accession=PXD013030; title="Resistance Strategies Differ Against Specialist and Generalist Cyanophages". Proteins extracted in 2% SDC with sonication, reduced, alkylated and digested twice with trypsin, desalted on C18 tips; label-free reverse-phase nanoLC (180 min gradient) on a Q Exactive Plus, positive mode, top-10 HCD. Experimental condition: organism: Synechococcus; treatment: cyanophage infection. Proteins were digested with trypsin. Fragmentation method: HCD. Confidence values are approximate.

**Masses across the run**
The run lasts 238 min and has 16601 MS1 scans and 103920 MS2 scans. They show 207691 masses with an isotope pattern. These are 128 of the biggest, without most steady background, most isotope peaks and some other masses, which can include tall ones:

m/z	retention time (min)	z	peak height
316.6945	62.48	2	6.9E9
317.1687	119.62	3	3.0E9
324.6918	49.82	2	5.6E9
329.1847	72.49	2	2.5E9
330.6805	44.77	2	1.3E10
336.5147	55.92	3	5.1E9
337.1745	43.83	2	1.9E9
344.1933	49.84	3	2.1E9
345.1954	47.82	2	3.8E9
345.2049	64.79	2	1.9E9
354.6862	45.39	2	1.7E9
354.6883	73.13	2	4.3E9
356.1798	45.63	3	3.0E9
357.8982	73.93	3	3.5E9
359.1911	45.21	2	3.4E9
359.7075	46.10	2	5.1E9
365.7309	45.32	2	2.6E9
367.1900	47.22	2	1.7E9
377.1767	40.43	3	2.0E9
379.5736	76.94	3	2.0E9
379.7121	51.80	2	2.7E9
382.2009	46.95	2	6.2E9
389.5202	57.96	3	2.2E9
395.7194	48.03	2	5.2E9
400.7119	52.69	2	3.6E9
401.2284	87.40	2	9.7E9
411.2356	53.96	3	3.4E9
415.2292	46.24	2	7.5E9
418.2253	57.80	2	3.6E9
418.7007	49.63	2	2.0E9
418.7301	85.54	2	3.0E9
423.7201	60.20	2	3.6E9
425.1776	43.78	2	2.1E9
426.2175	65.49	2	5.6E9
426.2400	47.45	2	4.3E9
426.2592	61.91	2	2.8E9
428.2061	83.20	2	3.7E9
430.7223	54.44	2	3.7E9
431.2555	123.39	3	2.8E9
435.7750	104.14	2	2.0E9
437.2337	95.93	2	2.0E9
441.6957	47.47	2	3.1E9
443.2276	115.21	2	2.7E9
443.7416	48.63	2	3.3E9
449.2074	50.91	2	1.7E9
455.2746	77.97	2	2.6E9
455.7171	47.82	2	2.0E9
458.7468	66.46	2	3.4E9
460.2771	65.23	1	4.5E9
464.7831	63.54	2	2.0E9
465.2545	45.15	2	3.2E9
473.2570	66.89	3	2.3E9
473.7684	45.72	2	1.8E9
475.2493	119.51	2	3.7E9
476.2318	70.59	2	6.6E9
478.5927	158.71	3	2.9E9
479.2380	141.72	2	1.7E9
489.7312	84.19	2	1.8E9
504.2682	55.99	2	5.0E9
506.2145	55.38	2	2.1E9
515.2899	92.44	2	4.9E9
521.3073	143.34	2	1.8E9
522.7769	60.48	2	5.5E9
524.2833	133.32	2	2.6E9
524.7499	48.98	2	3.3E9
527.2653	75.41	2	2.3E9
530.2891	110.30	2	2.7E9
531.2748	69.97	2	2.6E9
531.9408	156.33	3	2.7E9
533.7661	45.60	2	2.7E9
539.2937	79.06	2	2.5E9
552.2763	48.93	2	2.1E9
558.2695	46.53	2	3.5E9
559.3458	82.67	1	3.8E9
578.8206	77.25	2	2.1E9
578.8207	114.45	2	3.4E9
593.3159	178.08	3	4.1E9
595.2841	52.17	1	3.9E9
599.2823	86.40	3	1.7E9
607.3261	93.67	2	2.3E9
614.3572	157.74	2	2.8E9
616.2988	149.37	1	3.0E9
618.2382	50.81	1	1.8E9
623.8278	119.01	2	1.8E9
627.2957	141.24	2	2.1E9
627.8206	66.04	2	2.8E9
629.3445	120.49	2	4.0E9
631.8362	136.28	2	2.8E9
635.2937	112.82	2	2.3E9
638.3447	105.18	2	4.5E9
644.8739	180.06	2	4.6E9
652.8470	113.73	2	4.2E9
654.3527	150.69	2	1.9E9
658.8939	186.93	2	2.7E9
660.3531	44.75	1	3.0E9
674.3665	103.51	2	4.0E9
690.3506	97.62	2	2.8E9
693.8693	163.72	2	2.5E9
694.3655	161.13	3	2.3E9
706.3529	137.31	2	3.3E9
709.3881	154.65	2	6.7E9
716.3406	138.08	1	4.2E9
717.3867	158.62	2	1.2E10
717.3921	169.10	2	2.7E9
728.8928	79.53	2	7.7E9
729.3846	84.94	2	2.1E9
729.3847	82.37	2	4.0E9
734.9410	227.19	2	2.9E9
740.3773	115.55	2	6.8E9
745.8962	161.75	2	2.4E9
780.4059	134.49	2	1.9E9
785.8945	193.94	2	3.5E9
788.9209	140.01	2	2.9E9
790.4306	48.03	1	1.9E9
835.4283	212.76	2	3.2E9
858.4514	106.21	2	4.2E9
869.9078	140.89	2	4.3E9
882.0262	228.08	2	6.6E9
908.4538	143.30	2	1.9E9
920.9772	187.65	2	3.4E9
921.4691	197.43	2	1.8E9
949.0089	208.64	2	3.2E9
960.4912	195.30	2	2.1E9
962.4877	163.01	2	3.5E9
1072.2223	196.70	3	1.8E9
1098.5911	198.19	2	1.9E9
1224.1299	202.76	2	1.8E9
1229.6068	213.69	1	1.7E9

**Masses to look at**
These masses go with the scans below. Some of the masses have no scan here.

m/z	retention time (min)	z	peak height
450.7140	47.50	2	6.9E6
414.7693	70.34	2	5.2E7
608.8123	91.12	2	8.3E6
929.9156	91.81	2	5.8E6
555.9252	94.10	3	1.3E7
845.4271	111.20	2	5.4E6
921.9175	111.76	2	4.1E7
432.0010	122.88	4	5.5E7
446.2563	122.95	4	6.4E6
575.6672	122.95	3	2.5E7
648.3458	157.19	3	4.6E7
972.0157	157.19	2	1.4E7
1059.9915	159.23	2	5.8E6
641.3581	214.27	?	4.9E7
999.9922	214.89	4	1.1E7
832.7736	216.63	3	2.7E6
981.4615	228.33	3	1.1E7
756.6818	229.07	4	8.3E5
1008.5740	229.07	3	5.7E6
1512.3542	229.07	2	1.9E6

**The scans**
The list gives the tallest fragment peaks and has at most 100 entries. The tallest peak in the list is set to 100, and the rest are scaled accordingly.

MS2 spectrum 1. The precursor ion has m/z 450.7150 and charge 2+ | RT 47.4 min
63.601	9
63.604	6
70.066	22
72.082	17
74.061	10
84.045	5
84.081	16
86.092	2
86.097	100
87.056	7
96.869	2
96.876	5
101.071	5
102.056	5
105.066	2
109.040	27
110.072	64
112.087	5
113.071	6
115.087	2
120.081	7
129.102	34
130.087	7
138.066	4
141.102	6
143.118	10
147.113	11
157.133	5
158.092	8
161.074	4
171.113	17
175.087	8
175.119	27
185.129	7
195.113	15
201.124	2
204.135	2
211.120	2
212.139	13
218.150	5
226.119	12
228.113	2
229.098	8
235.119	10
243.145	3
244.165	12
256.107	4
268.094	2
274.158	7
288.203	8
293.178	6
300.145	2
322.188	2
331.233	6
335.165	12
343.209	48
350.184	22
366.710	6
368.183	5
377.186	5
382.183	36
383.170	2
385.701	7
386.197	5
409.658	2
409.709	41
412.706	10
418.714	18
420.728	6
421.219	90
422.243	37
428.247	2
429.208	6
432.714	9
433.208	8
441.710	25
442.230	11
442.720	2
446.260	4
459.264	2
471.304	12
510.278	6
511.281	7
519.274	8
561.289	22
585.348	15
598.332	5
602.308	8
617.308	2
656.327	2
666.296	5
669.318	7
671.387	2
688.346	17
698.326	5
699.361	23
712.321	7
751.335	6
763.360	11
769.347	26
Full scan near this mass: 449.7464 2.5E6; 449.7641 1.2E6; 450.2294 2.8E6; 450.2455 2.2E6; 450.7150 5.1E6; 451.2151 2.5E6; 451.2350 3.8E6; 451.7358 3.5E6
Call: HPM(+15.99)AC(+57.02)LR [0.98]
Assigned peaks: 86.097 [L/I immonium], 110.072 [H immonium], 382.183 [y6++], 175.119 [y1+], 441.710 [prec-H2O++], 699.361 [y6-CH4SO+], 70.066 [P immonium], 350.184 [y6-CH4SO++], 418.714 [prec-CH4SO++], 763.360 [y6+], 235.119 [b2+], 519.274 [y4+], 288.203 [y2+], 158.092 [y1-NH3+], 602.308 [y5-CH4SO+], 112.087 [R-NH3 immonium]

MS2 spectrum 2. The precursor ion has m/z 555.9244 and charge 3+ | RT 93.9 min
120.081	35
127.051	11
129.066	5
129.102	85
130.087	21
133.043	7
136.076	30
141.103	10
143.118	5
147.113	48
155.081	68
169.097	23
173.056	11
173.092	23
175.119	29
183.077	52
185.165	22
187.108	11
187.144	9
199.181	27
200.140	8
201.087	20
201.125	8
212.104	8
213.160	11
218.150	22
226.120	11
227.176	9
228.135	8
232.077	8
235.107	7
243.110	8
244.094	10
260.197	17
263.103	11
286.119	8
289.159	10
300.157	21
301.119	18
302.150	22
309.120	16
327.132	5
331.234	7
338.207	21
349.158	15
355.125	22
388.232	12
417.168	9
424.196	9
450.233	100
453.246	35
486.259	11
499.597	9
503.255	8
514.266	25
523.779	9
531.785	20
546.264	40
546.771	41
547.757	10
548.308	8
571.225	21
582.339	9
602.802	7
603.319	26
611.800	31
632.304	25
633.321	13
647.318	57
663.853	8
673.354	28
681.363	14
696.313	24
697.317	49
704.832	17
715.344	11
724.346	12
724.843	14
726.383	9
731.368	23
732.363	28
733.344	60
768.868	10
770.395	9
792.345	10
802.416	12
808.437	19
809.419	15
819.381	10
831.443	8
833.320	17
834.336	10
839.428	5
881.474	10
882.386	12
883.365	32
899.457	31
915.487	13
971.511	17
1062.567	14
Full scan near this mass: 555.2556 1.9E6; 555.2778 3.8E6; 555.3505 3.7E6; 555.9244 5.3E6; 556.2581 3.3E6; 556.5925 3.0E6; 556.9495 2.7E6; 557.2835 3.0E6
Call: SHAGAM(+15.99)FDVENTVNR selected as M+2 [0.85]
Assigned peaks: 120.081 [F immonium], 175.119 [y1+], 732.363 [y6+], 603.319 [y5+], 571.225 [b6+], 833.320 [b8+], 388.232 [y3+], 715.344 [y6-NH3+], 289.159 [y2+], 417.168 [b8++], 424.196 [b5+], 286.119 [b6++], 831.443 [y7+]

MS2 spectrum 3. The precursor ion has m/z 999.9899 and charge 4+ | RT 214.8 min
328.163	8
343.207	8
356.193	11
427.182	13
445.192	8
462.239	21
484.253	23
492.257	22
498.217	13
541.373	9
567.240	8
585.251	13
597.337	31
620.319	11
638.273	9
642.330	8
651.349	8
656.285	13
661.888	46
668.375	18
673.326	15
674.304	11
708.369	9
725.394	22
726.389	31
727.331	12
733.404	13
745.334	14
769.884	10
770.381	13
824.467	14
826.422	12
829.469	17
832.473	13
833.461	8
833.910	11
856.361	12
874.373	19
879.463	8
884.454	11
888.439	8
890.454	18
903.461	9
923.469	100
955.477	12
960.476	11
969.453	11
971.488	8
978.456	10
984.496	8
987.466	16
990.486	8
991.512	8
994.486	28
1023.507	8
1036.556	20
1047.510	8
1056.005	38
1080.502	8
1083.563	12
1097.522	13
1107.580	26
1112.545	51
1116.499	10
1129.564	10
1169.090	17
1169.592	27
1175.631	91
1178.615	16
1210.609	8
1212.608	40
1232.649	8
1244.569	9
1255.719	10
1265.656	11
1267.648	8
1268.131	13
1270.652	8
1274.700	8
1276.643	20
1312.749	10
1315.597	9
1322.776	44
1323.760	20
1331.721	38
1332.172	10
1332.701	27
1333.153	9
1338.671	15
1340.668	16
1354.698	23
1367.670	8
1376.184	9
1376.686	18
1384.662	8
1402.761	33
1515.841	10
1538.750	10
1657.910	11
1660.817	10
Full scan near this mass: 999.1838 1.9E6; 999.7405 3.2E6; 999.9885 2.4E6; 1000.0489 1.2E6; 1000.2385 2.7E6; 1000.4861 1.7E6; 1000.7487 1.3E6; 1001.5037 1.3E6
Call: ESLDASAAELEQAQQSLLDSELQSGESAALPTGQDHLR selected as M+2 [0.99]
Assigned peaks: 923.469 [y8+], 1112.545 [y21++], 1212.608 [y23++], 1056.005 [y20++], 1169.592 [y22++ isotope], 1107.580 [y10+], 462.239 [y8++], 1036.556 [y9+], 1276.643 [y24++], 874.373 [b9+], 890.454 [y17++], 1376.686 [y13-H2O+], 1169.090 [y22++], 1340.668 [y25++], 987.466 [b10+], 1178.615 [y11+], 745.334 [b8+], 498.217 [b5-H2O+], 427.182 [b4-H2O+], 770.381 [y15++ isotope], 1268.131 [y24-NH3++], 656.285 [b7-H2O+], 585.251 [b6-H2O+], 727.331 [b8-H2O+], 826.422 [y7+], 856.361 [b9-H2O+], 833.910 [y16++], 674.304 [b7+], 1265.656 [y12+], 969.453 [b10-H2O+], 960.476 [y27+++], 1538.750 [y15+], 769.884 [y15++], 1116.499 [b11+], 1332.172 [y25-NH3++], 1244.569 [b12+], 1376.184 [y26++], 1315.597 [b13+], 328.163 [internal QAQ], 445.192 [b4+], 1367.670 [y26-NH3++], 1267.648 [y24-H2O++]

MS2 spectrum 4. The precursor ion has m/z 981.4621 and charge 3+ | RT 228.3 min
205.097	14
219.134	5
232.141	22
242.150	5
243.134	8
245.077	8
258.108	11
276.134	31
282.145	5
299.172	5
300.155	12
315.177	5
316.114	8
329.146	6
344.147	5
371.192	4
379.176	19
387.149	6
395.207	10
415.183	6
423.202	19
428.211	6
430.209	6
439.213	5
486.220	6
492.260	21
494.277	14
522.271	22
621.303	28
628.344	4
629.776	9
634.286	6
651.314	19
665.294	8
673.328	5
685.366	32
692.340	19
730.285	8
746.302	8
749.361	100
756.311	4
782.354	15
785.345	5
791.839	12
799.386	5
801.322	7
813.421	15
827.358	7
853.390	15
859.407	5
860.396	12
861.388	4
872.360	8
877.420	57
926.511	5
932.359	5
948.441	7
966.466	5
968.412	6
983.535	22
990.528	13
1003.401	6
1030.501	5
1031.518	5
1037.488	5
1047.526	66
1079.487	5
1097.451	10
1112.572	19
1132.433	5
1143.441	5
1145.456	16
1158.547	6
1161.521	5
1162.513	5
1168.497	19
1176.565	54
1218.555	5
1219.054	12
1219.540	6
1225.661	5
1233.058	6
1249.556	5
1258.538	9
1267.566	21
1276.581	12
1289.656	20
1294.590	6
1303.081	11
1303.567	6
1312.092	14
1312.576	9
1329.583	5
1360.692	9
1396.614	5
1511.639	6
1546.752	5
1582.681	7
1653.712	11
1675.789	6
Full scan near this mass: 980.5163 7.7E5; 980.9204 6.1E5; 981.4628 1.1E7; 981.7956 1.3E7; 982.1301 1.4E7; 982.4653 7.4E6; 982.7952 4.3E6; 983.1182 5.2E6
Call: GFAFVEMADEAVEDAAIEGLQGAELM(+15.99)GR [0.99]
Assigned peaks: 749.361 [y7+], 1047.526 [y10+], 877.420 [y8+], 1176.565 [y11+], 685.366 [y7-CH4SO+], 276.134 [b3+], 621.303 [y5+], 522.271 [b5+], 232.141 [y2+], 1267.566 [b12+], 492.260 [y4+], 1289.656 [y12+], 1112.572 [y11-CH4SO+], 692.340 [y6+], 379.176 [y3+], 423.202 [b4+], 651.314 [b6+], 1168.497 [b11+], 813.421 [y8-CH4SO+], 782.354 [b7+], 853.390 [b8+], 205.097 [b2+], 494.277 [a5+], 300.155 [internal EAV], 860.396 [y8-NH3+], 1653.712 [b16+], 258.108 [internal DAA], 1097.451 [b10+], 395.207 [a4+], 1360.692 [y13+], 316.114 [internal ADE], 245.077 [internal DE], 243.134 [internal IE], 1582.681 [b15+], 430.209 [y8-H2O++], 415.183 [internal DEAV], 387.149 [internal ADEA], 968.412 [b9+], 1511.639 [b14+], 1158.547 [y11-H2O+], 1675.789 [y16+], 242.150 [internal LQ], 1546.752 [y15+], 299.172 [internal GLQ], 315.177 [y3-CH4SO+], 1030.501 [y10-NH3+], 859.407 [y8-H2O+], 344.147 [internal VED], 1249.556 [b12-H2O+], 1225.661 [y12-CH4SO+], 926.511 [y9-CH4SO+], 439.213 [y8++], 282.145 [internal EAV-H2O], 1396.614 [b13+], 371.192 [internal DAAI], 628.344 [y6-CH4SO+]

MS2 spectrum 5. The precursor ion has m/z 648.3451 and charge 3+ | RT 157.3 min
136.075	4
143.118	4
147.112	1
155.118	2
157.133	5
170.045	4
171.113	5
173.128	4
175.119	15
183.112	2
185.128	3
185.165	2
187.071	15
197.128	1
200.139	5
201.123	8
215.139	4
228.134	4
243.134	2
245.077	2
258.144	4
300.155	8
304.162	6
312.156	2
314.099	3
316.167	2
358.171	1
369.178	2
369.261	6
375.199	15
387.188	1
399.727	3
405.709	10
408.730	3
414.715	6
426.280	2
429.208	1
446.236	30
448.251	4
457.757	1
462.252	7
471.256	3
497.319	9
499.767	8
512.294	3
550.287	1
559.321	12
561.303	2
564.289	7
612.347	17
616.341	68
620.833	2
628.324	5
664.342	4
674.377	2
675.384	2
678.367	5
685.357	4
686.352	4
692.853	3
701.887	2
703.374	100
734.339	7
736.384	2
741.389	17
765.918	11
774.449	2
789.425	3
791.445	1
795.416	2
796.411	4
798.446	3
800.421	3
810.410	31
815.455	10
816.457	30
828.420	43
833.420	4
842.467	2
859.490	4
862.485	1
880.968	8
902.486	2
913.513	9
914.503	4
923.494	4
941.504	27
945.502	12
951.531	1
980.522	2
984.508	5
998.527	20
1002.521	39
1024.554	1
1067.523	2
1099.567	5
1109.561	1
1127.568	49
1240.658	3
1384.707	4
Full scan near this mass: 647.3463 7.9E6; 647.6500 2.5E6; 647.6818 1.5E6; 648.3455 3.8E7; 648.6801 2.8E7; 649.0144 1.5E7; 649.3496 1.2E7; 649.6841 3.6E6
Call: RVIGADESLGELSGLAAER [0.99]
Assigned peaks: 703.374 [y7+], 616.341 [y6+], 1127.568 [b11+], 828.420 [b8+], 1002.521 [y10+], 810.410 [b8-H2O+], 816.457 [y8+], 446.236 [y4+], 941.504 [b9+], 998.527 [b10+], 741.389 [b7+], 612.347 [b6+], 375.199 [y3+], 187.071 [internal AD], 175.119 [y1+], 559.321 [y5+], 945.502 [y9+], 405.709 [b8-H2O++], 913.513 [a9+], 497.319 [b5+], 499.767 [b10++], 201.123 [internal SL], 300.155 [internal LGE], 564.289 [b11++], 462.252 [b9-H2O++], 369.261 [b3+], 304.162 [y2+], 414.715 [b8++], 157.133 [internal LA-CO], 171.113 [internal IG], 984.508 [y10-H2O+], 1099.567 [a11+], 173.128 [internal SL-CO], 686.352 [y7-NH3+], 1384.707 [b14+], 685.357 [y7-H2O+], 923.494 [b9-H2O+], 664.342 [b13++], 143.118 [internal IG-CO], 258.144 [internal SLG], 215.139 [internal EL-CO], 185.128 [internal LA], 800.421 [a8+], 692.853 [b14++], 798.446 [y8-H2O+], 471.256 [b9++], 408.730 [y8++], 1240.658 [b12+], 399.727 [y8-H2O++], 243.134 [internal EL], 620.833 [b12++], 183.112 [internal SL-H2O], 980.522 [b10-H2O+], 426.280 [b4+], 245.077 [internal DE], 429.208 [y4-NH3+], 387.188 [internal ESLG], 1109.561 [b11-H2O+], 358.171 [y3-NH3+]

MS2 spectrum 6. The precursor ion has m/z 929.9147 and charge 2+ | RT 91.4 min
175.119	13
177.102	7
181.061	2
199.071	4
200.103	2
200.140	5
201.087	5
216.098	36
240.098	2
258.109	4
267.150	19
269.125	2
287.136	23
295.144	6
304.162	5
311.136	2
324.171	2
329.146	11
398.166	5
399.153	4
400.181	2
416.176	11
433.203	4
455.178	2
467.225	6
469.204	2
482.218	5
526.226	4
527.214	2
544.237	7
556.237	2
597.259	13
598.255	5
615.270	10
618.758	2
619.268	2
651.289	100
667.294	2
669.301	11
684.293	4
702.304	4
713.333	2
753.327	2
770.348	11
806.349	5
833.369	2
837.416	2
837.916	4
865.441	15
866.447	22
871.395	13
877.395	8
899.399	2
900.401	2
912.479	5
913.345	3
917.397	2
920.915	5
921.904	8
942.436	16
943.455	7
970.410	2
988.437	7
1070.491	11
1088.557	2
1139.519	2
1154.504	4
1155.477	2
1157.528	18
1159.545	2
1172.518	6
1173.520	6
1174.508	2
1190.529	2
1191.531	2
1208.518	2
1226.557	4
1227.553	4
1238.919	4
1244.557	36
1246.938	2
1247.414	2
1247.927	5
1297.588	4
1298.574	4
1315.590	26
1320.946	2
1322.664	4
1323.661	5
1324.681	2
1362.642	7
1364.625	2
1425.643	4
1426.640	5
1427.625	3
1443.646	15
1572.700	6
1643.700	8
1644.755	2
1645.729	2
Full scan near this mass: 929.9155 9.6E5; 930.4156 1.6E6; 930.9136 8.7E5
Call: SQAEQASSQATTW(+15.99)YER [0.90]
Assigned peaks: 651.289 [y4-H2O+], 1244.557 [y10+], 216.098 [b2+], 1315.590 [y11+], 287.136 [b3+], 1157.528 [y9+], 942.436 [y7+], 1443.646 [y12+], 175.119 [y1+], 871.395 [y6+], 597.259 [b6-H2O+], 416.176 [b4+], 669.301 [y4+], 1070.491 [y8+], 770.348 [y5+], 329.146 [internal QAE], 615.270 [b6+], 877.395 [y15-H2O++], 988.437 [b10+], 544.237 [b5+], 1173.520 [b12-H2O+ isotope], 467.225 [y3+], 1572.700 [y13+], 1172.518 [b12-H2O+], 598.255 [b6-NH3+], 1426.640 [y12-NH3+], 920.915 [prec-H2O++], 201.087 [internal AE], 398.166 [b4-H2O+], 304.162 [y2+], 1298.574 [y11-NH3+], 702.304 [b7+], 1425.643 [y12-H2O+], 684.293 [b7-H2O+], 526.226 [b5-H2O+], 1227.553 [y10-H2O+ isotope], 399.153 [b4-NH3+], 1226.557 [y10-H2O+], 258.109 [internal EQ], 199.071 [b2-NH3+], 1297.588 [y11-H2O+], 240.098 [internal EQ-H2O], 527.214 [b5-NH3+], 917.397 [b9+], 269.125 [b3-H2O+], 200.103 [internal QA], 400.181 [internal AEQA], 1191.531 [b12+ isotope], 753.327 [y5-NH3+], 1190.529 [b12+], 1139.519 [y9-H2O+], 311.136 [internal QAE-H2O]

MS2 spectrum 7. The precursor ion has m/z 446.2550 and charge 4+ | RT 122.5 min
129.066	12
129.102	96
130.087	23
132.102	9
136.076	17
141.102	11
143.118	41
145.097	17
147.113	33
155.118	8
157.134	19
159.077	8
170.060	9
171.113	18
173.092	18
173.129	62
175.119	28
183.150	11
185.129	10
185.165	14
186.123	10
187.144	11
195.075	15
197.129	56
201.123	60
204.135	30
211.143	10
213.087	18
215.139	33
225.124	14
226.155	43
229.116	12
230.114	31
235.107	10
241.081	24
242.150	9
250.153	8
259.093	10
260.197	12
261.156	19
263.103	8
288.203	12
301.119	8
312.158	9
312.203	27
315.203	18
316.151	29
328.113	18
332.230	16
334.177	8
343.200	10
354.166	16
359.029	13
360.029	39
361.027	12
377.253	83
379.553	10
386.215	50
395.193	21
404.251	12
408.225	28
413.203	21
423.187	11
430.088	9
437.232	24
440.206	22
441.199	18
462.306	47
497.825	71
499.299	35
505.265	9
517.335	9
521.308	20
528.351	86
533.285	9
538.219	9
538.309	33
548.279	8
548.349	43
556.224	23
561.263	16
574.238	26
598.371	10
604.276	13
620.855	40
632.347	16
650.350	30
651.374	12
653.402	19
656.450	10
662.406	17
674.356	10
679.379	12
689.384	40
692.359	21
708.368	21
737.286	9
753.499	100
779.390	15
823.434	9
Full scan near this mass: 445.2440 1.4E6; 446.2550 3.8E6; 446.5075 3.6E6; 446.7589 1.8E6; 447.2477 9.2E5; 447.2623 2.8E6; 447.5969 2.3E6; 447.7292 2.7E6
Call: EESIDLTAGIPKPVK(+57.02)K [0.75]
Assigned peaks: 753.499 [y6+], 129.102 [y1-H2O+], 528.351 [y4+], 377.253 [y6++], 497.825 [y9++], 462.306 [y8++], 548.349 [y10++], 147.113 [y1+], 230.114 [internal TAG], 316.151 [internal SID], 574.238 [b5+], 241.081 [b2-H2O+], 130.087 [y1-NH3+], 556.224 [b5-H2O+], 653.402 [y12-H2O++], 441.199 [b4-H2O+], 315.203 [y2-NH3+], 328.113 [b3-H2O+], 662.406 [y12++], 332.230 [y2+], 343.200 [internal LTAG], 259.093 [b2+], 656.450 [y5+], 242.150 [internal AGI]

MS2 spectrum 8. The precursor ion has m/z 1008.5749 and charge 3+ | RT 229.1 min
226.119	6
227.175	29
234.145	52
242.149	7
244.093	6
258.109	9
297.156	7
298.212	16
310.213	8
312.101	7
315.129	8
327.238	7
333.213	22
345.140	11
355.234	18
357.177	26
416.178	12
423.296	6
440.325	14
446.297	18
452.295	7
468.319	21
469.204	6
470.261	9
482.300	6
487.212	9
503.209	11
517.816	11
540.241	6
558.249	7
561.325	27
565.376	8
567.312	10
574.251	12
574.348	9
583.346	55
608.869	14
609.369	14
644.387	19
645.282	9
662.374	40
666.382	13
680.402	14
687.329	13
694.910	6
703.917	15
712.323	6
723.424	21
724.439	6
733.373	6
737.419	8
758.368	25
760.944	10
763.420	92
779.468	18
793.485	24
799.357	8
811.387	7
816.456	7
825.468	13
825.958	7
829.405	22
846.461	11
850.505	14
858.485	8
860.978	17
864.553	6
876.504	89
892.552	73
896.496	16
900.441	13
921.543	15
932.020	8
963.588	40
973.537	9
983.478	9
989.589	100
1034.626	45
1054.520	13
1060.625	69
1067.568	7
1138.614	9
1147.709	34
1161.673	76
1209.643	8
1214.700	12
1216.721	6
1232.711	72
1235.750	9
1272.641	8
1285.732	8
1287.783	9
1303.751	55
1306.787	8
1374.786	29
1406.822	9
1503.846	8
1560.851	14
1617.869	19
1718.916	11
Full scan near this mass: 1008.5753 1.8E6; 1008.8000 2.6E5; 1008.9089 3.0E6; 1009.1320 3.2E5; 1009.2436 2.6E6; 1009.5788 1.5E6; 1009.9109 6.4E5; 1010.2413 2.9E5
Call: LLAGLDPLVAALSATGGEAAATAILTTDLVSK [0.90]
Assigned peaks: 989.589 [y9+], 763.420 [y7+], 876.504 [y8+], 1161.673 [y11+], 892.552 [b9+], 1232.711 [y12+], 1060.625 [y10+], 583.346 [b6+], 1303.751 [y13+], 234.145 [y2+], 1034.626 [b11+], 662.374 [y6+], 963.588 [b10+], 1147.709 [b12+], 227.175 [b2+], 1374.786 [y14+], 561.325 [y5+], 357.177 [internal AGLD], 793.485 [b8+], 333.213 [y3+], 468.319 [b5+], 1617.869 [y17+], 355.234 [b4+], 446.297 [y4+], 298.212 [b3+], 1560.851 [y16+], 440.325 [a5+], 680.402 [b7+], 1214.700 [y12-H2O+], 345.140 [internal TGGE], 1718.916 [y18+], 258.109 [internal GEA], 1406.822 [b15+], 1285.732 [y13-H2O+], 315.129 [internal GGEA], 310.213 [internal PLV], 242.149 [internal LAG], 327.238 [a4+], 1216.721 [b13-H2O+], 864.553 [a9+], 244.093 [internal GGE]

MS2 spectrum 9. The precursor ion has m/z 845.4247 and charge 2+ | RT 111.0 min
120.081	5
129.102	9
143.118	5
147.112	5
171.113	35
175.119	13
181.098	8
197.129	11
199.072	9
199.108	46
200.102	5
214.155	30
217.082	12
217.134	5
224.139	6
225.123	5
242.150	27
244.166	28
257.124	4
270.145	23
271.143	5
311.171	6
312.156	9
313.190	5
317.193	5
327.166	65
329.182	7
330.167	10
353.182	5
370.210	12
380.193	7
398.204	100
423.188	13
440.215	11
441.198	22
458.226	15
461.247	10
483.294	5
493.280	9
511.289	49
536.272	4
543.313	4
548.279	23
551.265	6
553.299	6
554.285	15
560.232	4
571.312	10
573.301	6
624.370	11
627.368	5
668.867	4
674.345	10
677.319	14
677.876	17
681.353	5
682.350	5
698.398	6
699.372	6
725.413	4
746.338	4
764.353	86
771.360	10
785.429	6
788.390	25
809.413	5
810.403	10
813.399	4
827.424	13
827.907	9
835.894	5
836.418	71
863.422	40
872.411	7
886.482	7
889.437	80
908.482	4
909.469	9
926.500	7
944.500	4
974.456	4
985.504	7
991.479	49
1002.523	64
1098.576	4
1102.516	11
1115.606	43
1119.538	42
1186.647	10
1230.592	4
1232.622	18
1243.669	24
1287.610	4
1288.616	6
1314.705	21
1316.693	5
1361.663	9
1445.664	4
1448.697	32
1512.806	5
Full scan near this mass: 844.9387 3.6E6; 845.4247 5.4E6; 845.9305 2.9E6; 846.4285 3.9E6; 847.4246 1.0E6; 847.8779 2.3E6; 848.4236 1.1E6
Call: QLSELQQVSESGSAAR [0.99]
Assigned peaks: 764.353 [y8+], 836.418 [prec-H2O++], 991.479 [y10+], 1119.538 [y11+], 863.422 [y9+], 1448.697 [y14+], 214.155 [a2+], 242.150 [b2+], 548.279 [y6+], 441.198 [b4-NH3+], 1232.622 [y12+], 458.226 [b4+], 554.285 [b5-NH3+], 677.319 [y7+], 175.119 [y1+], 827.424 [b7+], 217.082 [internal SE], 370.210 [internal LQQ], 440.215 [b4-H2O+], 1102.516 [y11-NH3+], 330.167 [internal LSE], 571.312 [b5+], 810.403 [b7-NH3+], 461.247 [y5+], 1361.663 [y13+], 909.469 [b8-NH3+], 199.072 [internal SE-H2O], 312.156 [b3-NH3+], 329.182 [b3+], 926.500 [b8+], 553.299 [b5-H2O+], 699.372 [b6+], 311.171 [b3-H2O+], 551.265 [y11-H2O++], 224.139 [b2-H2O+], 225.123 [b2-NH3+], 317.193 [y3+], 681.353 [b6-H2O+], 809.413 [b7-H2O+], 974.456 [y10-NH3+], 543.313 [a5+], 908.482 [b8-H2O+], 746.338 [y8-H2O+], 257.124 [internal QQ]

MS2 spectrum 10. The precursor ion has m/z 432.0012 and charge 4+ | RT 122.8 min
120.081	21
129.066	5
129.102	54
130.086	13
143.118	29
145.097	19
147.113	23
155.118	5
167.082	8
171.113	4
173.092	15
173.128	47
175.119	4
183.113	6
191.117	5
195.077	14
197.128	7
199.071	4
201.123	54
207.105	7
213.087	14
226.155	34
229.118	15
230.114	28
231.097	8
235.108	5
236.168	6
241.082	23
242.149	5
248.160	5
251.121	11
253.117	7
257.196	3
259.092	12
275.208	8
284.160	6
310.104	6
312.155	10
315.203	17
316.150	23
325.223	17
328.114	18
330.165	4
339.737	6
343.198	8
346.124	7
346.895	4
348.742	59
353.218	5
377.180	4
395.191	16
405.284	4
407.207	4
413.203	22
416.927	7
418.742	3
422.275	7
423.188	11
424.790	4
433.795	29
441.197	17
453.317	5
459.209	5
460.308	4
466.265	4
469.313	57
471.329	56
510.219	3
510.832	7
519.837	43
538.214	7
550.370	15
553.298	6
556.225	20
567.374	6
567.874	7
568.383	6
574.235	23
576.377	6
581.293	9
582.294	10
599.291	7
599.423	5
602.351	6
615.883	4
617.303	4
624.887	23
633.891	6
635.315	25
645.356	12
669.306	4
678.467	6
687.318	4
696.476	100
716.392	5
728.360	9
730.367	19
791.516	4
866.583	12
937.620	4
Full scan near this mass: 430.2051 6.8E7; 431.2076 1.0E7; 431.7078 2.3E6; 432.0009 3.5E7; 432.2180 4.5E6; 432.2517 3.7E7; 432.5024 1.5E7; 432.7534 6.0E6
Call: EESIDLTAGIPKPVKK [0.99]
Assigned peaks: 696.476 [y6+], 348.742 [y6++], 469.313 [y9++], 471.329 [y4+], 201.123 [internal SI], 129.102 [y1-H2O+], 173.128 [internal SI-CO], 519.837 [y10++], 226.155 [internal PK], 433.795 [y8++], 143.118 [internal GI-CO], 230.114 [internal TAG], 574.235 [b5+], 624.887 [y12-H2O++], 147.113 [y1+], 316.150 [internal SID], 241.082 [b2-H2O+], 556.225 [b5-H2O+], 145.097 [internal TA-CO], 328.114 [b3-H2O+], 325.223 [internal KPV], 441.197 [b4-H2O+], 550.370 [internal PKPVK], 229.118 [internal ID], 173.092 [internal TA], 130.086 [y1-NH3+], 866.583 [y8+], 259.092 [b2+], 312.155 [internal ESI-H2O], 275.208 [y2+], 231.097 [a2+], 343.198 [internal LTAG], 346.124 [b3+], 510.832 [y10-H2O++], 567.874 [y11-H2O++ isotope], 197.128 [internal PV], 422.275 [internal PKPV], 576.377 [y11++], 236.168 [y4++], 633.891 [y12++], 567.374 [y11-H2O++], 183.113 [internal SI-H2O], 242.149 [internal AGI], 453.317 [y4-H2O+], 599.423 [y5+], 129.066 [internal AG], 459.209 [b4+], 405.284 [y7++], 687.318 [b6+], 171.113 [internal GI], 346.895 [y10+++], 330.165 [internal ESI], 937.620 [y9+], 669.306 [b6-H2O+], 257.196 [y2-H2O+]

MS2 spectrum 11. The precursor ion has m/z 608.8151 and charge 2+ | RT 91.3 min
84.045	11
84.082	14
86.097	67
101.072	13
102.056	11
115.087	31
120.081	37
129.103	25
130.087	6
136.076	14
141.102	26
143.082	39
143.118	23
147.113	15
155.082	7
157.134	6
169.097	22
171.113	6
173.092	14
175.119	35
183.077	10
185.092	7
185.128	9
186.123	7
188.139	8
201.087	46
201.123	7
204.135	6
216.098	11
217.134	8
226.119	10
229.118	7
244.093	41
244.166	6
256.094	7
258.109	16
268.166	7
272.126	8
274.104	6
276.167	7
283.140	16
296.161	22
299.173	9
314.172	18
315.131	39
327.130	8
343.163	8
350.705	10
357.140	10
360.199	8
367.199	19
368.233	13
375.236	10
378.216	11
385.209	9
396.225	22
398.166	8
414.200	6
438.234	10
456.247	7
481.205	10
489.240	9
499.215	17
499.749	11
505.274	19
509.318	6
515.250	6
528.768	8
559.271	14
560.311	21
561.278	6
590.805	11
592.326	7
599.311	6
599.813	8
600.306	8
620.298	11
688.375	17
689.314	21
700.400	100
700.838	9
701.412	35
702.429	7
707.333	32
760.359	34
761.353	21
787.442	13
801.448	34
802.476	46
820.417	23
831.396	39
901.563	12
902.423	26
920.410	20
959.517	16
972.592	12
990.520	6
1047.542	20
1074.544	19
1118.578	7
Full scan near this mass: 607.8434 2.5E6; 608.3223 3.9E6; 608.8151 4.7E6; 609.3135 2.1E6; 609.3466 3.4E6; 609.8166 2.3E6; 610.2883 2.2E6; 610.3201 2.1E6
Call: AADGTTPLDVTR [0.99]
Assigned peaks: 700.400 [y6+], 86.097 [L/I immonium], 244.093 [internal ADG], 143.082 [b2+], 315.131 [b4+], 175.119 [y1+], 801.448 [y7+], 115.087 [a2+], 1074.544 [y10+], 499.215 [b6-H2O+], 959.517 [y9+], 258.109 [b3+], 375.236 [y3+], 350.705 [y6++], 600.306 [prec-NH3++], 528.768 [y10-H2O++], 398.166 [b5-H2O+], 599.813 [prec-H2O++], 256.094 [internal DGT-H2O], 276.167 [y2+], 274.104 [internal DGT]

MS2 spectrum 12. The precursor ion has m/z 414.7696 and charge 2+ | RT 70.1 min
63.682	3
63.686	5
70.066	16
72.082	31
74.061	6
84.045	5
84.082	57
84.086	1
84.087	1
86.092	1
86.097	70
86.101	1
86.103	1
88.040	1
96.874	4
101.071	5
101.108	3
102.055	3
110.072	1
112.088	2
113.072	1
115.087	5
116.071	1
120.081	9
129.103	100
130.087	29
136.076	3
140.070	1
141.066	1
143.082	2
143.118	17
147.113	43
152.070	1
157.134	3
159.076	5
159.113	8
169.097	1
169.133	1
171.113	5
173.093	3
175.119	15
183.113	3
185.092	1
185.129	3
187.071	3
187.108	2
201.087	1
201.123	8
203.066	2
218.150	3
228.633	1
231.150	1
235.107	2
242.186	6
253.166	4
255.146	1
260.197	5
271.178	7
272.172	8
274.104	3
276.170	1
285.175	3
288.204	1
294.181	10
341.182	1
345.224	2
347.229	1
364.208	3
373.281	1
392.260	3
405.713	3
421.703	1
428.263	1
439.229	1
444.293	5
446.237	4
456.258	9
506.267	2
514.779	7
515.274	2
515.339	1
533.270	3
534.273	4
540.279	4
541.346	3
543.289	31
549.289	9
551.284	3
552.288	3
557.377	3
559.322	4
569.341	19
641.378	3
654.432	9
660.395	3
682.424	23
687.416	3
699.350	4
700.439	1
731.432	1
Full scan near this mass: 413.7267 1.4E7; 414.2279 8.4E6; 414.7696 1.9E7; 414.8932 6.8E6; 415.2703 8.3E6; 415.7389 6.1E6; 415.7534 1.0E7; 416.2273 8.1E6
Call: GRLEILK [0.50] or GLRQ(+0.98)LLK [0.05] or RLADLLK [0.05]
Assigned peaks under the best match: 129.103 [y1-H2O+], 86.097 [L/I immonium], 84.082 [K-NH3 immonium], 147.113 [y1+], 130.087 [y1-NH3+], 682.424 [b6+], 569.341 [b5+], 456.258 [b4+], 654.432 [a6+], 242.186 [y2-H2O+], 84.045 [E-H2O immonium], 260.197 [y2+], 101.108 [K immonium], 541.346 [a5+], 102.055 [E immonium], 285.175 [b5++], 112.088 [R-NH3 immonium], 276.170 [b5-H2O++], 373.281 [y3+], 428.263 [a4+], 439.229 [b4-NH3+], 228.633 [b4++]

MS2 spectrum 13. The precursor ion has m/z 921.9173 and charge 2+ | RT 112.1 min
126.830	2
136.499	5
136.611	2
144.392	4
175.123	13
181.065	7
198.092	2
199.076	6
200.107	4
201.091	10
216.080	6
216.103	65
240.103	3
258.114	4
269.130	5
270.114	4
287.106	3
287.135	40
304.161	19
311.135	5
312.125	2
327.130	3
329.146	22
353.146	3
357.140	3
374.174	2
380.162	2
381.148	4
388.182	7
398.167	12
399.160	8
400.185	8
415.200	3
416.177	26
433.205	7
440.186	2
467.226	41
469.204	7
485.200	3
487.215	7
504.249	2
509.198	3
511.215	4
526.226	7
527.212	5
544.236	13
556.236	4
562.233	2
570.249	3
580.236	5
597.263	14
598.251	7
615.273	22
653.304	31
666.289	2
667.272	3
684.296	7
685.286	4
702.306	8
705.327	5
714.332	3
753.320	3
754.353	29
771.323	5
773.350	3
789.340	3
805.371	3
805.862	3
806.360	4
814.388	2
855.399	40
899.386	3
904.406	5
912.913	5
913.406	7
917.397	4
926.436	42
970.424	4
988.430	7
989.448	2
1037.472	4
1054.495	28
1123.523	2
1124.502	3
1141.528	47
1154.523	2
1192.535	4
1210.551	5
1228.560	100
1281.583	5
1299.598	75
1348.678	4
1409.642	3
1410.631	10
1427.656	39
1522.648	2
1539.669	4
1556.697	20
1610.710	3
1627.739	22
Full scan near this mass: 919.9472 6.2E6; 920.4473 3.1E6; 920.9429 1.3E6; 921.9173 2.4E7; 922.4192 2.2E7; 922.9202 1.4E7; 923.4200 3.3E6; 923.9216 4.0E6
Against scan 6, the neutral mass is about 15.99 Da lighter. Shared peaks include scan 6's b4+, b5+, b6+, b7+, b9+, b10+, y2+ and y3+. Shifted by that mass: scan 6's y4+ to 653.304, y5+ to 754.353, y6+ to 855.399, y7+ to 926.436, y8+ to 1054.495.
Call: SQAEQASSQATTWYER [0.99]
Assigned peaks: 1228.560 [y10+], 1299.598 [y11+], 1141.528 [y9+], 926.436 [y7+], 467.226 [y3+], 287.135 [b3+], 855.399 [y6+], 1427.656 [y12+], 653.304 [y4+], 754.353 [y5+], 1054.495 [y8+], 416.177 [b4+], 329.146 [internal QAE], 615.273 [b6+], 1627.739 [y14+], 1556.697 [y13+], 304.161 [y2+], 597.263 [b6-H2O+], 544.236 [b5+], 398.167 [b4-H2O+], 1410.631 [y12-NH3+], 400.185 [internal AEQA], 702.306 [b7+], 526.226 [b5-H2O+], 988.430 [b10+], 913.406 [prec-NH3++], 388.182 [a4+], 684.296 [b7-H2O+], 598.251 [b6-NH3+], 527.212 [b5-NH3+], 912.913 [prec-H2O++], 1210.551 [y10-H2O+], 311.135 [internal QAE-H2O], 1281.583 [y11-H2O+], 705.327 [y12-H2O++], 771.323 [b8-H2O+], 580.236 [internal TWYE], 1037.472 [y8-NH3+], 806.360 [y14-NH3++ isotope], 917.397 [b9+], 1539.669 [b14+], 970.424 [b10-H2O+], 805.371 [y14-H2O++], 714.332 [y12++], 805.862 [y14-NH3++], 789.340 [b8+], 899.386 [b9-H2O+], 1409.642 [y12-H2O+], 1610.710 [y14-NH3+], 1124.502 [y9-NH3+], 1123.523 [y9-H2O+], 1522.648 [b14-NH3+]

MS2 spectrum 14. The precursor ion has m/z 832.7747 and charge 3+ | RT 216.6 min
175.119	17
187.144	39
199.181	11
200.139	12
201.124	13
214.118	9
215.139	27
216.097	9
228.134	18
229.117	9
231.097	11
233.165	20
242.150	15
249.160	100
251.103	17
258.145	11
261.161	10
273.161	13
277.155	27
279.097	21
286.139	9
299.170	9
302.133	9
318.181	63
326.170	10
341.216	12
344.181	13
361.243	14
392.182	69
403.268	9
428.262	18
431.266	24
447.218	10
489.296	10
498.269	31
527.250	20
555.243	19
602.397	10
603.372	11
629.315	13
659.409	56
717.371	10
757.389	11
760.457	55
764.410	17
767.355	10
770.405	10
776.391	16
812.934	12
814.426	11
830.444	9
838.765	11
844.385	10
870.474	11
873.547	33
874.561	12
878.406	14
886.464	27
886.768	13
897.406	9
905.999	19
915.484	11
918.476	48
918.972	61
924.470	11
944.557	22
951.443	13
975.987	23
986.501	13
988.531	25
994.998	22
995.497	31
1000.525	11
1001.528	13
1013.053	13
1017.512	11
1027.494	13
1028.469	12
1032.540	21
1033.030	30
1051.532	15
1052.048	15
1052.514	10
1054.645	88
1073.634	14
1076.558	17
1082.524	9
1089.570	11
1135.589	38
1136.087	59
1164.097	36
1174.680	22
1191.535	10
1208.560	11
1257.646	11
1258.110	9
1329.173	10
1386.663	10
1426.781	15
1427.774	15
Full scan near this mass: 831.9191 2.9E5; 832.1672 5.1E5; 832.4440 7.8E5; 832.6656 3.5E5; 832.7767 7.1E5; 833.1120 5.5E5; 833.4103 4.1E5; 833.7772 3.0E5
Call: TIEEGVNTNSYLTEALTGIQTIK selected as M+1 [0.85]
Assigned peaks: 659.409 [y6+], 760.457 [y7+], 187.144 [a2+], 873.547 [y8+], 215.139 [b2+], 1174.680 [y11+], 428.262 [y8-H2O++], 1076.558 [y20++], 1073.634 [y10+], 361.243 [y3+], 629.315 [b6+], 344.181 [b3+], 1028.469 [b10-NH3+], 1208.560 [b11+], 602.397 [y5+], 489.296 [y4+], 1191.535 [b11-NH3+], 326.170 [b3-H2O+]

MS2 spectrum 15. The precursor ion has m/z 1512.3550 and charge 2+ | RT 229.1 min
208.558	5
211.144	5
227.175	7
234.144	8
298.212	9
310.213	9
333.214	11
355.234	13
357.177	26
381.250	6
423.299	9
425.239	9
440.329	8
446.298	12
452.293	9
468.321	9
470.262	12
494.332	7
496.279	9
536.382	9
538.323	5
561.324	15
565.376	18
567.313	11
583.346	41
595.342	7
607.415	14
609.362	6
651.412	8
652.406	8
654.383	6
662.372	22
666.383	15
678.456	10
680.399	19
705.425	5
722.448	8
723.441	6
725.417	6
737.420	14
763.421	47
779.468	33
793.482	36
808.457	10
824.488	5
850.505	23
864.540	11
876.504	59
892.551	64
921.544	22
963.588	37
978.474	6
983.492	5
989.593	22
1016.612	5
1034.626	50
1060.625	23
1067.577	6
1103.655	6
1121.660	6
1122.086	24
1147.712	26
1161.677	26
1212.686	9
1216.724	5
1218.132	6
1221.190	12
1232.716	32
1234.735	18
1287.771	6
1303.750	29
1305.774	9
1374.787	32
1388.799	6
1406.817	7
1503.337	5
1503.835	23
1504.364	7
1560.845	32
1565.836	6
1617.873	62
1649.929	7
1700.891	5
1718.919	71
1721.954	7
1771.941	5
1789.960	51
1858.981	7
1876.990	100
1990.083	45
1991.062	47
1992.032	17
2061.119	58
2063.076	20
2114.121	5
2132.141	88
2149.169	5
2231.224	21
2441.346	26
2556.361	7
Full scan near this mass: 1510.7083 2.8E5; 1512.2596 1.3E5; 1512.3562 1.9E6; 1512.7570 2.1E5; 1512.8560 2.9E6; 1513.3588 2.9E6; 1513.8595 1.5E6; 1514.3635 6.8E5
The same neutral mass as scan 8, in a different charge state and at about the same time. Shared peaks include scan 8's y10+, y11+, y12+, y13+, y14+, y16+, y17+ and y18+.
Call: LLAGLDPLVAALSATGGEAAATAILTTDLVSK [0.99]
Assigned peaks: 1876.990 [y20+], 2132.141 [y23+], 1718.919 [y18+], 892.551 [b9+], 1617.873 [y17+], 876.504 [y8+], 2061.119 [y22+], 1789.960 [y19+], 1034.626 [b11+], 763.421 [y7+], 1990.083 [y21+], 583.346 [b6+], 963.588 [b10+], 793.482 [b8+], 1560.845 [y16+], 1374.787 [y14+], 1232.716 [y12+], 1303.750 [y13+], 1161.677 [y11+], 1147.712 [b12+], 2441.346 [y26+], 357.177 [internal AGLD], 1060.625 [y10+], 1503.835 [y15+], 662.372 [y6+], 989.593 [y9+], 2231.224 [y24+], 680.399 [b7+], 1234.735 [b13+], 561.324 [y5+], 355.234 [b4+], 1221.190 [y26++], 446.298 [y4+], 333.214 [y3+], 425.239 [internal DPLV], 310.213 [internal PLV], 468.321 [b5+], 298.212 [b3+], 1305.774 [b14+], 234.144 [y2+], 652.406 [a7+], 227.175 [b2+], 1649.929 [b18+], 1858.981 [y20-H2O+], 2556.361 [y27+], 1406.817 [b15+], 381.250 [internal PLVA], 1287.771 [b14-H2O+], 1016.612 [b11-H2O+], 2114.121 [y23-H2O+], 1503.337 [prec-H2O++], 1216.724 [b13-H2O+], 211.144 [internal PL], 1700.891 [y18-H2O+], 1771.941 [y19-H2O+]

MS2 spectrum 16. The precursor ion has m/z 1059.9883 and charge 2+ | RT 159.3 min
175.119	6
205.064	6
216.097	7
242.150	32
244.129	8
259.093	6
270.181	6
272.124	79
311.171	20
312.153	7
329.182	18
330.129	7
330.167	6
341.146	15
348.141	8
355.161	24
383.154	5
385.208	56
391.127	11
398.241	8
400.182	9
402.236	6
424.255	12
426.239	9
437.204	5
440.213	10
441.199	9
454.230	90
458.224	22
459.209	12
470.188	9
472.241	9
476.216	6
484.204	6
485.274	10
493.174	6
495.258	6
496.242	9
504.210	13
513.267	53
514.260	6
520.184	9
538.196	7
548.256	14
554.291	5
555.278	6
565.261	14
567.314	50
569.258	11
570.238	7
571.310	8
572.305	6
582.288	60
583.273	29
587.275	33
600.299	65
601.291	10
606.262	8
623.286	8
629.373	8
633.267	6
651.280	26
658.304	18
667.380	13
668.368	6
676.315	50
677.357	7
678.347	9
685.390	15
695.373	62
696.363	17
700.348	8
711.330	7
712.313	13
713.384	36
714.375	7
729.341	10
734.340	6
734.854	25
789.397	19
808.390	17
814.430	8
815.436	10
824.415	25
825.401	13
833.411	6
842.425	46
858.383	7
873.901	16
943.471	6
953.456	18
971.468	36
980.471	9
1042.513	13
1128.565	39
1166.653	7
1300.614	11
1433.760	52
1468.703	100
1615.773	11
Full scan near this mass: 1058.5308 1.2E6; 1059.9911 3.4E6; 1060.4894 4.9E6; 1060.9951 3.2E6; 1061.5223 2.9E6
Call: GM(+15.99)ADLFPAGDPTDADQALAAR [0.90]
Assigned peaks: 1468.703 [y15+], 1128.565 [y11+], 651.280 [b6+], 734.854 [y15++], 808.390 [y16++], 504.210 [b5+], 391.127 [b4+], 1615.773 [y16+], 1300.614 [y13+], 440.213 [b5-CH4SO+], 815.436 [y8+], 623.286 [a6+], 629.373 [y6+], 858.383 [b9-H2O+], 175.119 [y1+], 205.064 [b2+], 476.216 [a5+], 633.267 [b6-H2O+]

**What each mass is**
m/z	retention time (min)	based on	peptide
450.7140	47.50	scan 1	HPM(+15.99)AC(+57.02)LR
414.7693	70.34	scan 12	GRLEILK (only a guess)
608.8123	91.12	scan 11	AADGTTPLDVTR
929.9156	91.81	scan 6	SQAEQASSQATTW(+15.99)YER
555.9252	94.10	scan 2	SHAGAM(+15.99)FDVENTVNR selected as M+2
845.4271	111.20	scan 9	QLSELQQVSESGSAAR
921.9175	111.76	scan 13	SQAEQASSQATTWYER
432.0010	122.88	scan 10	EESIDLTAGIPKPVKK
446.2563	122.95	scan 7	EESIDLTAGIPKPVK(+57.02)K (uncertain)
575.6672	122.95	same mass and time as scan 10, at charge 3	EESIDLTAGIPKPVKK
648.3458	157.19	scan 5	RVIGADESLGELSGLAAER
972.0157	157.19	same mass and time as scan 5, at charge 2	RVIGADESLGELSGLAAER
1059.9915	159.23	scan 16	GM(+15.99)ADLFPAGDPTDADQALAAR
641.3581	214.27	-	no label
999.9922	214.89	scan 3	ESLDASAAELEQAQQSLLDSELQSGESAALPTGQDHLR selected as M+2
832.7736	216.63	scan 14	TIEEGVNTNSYLTEALTGIQTIK selected as M+1
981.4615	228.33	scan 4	GFAFVEMADEAVEDAAIEGLQGAELM(+15.99)GR
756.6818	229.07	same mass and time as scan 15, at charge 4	LLAGLDPLVAALSATGGEAAATAILTTDLVSK
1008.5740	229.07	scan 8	LLAGLDPLVAALSATGGEAAATAILTTDLVSK
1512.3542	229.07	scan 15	LLAGLDPLVAALSATGGEAAATAILTTDLVSK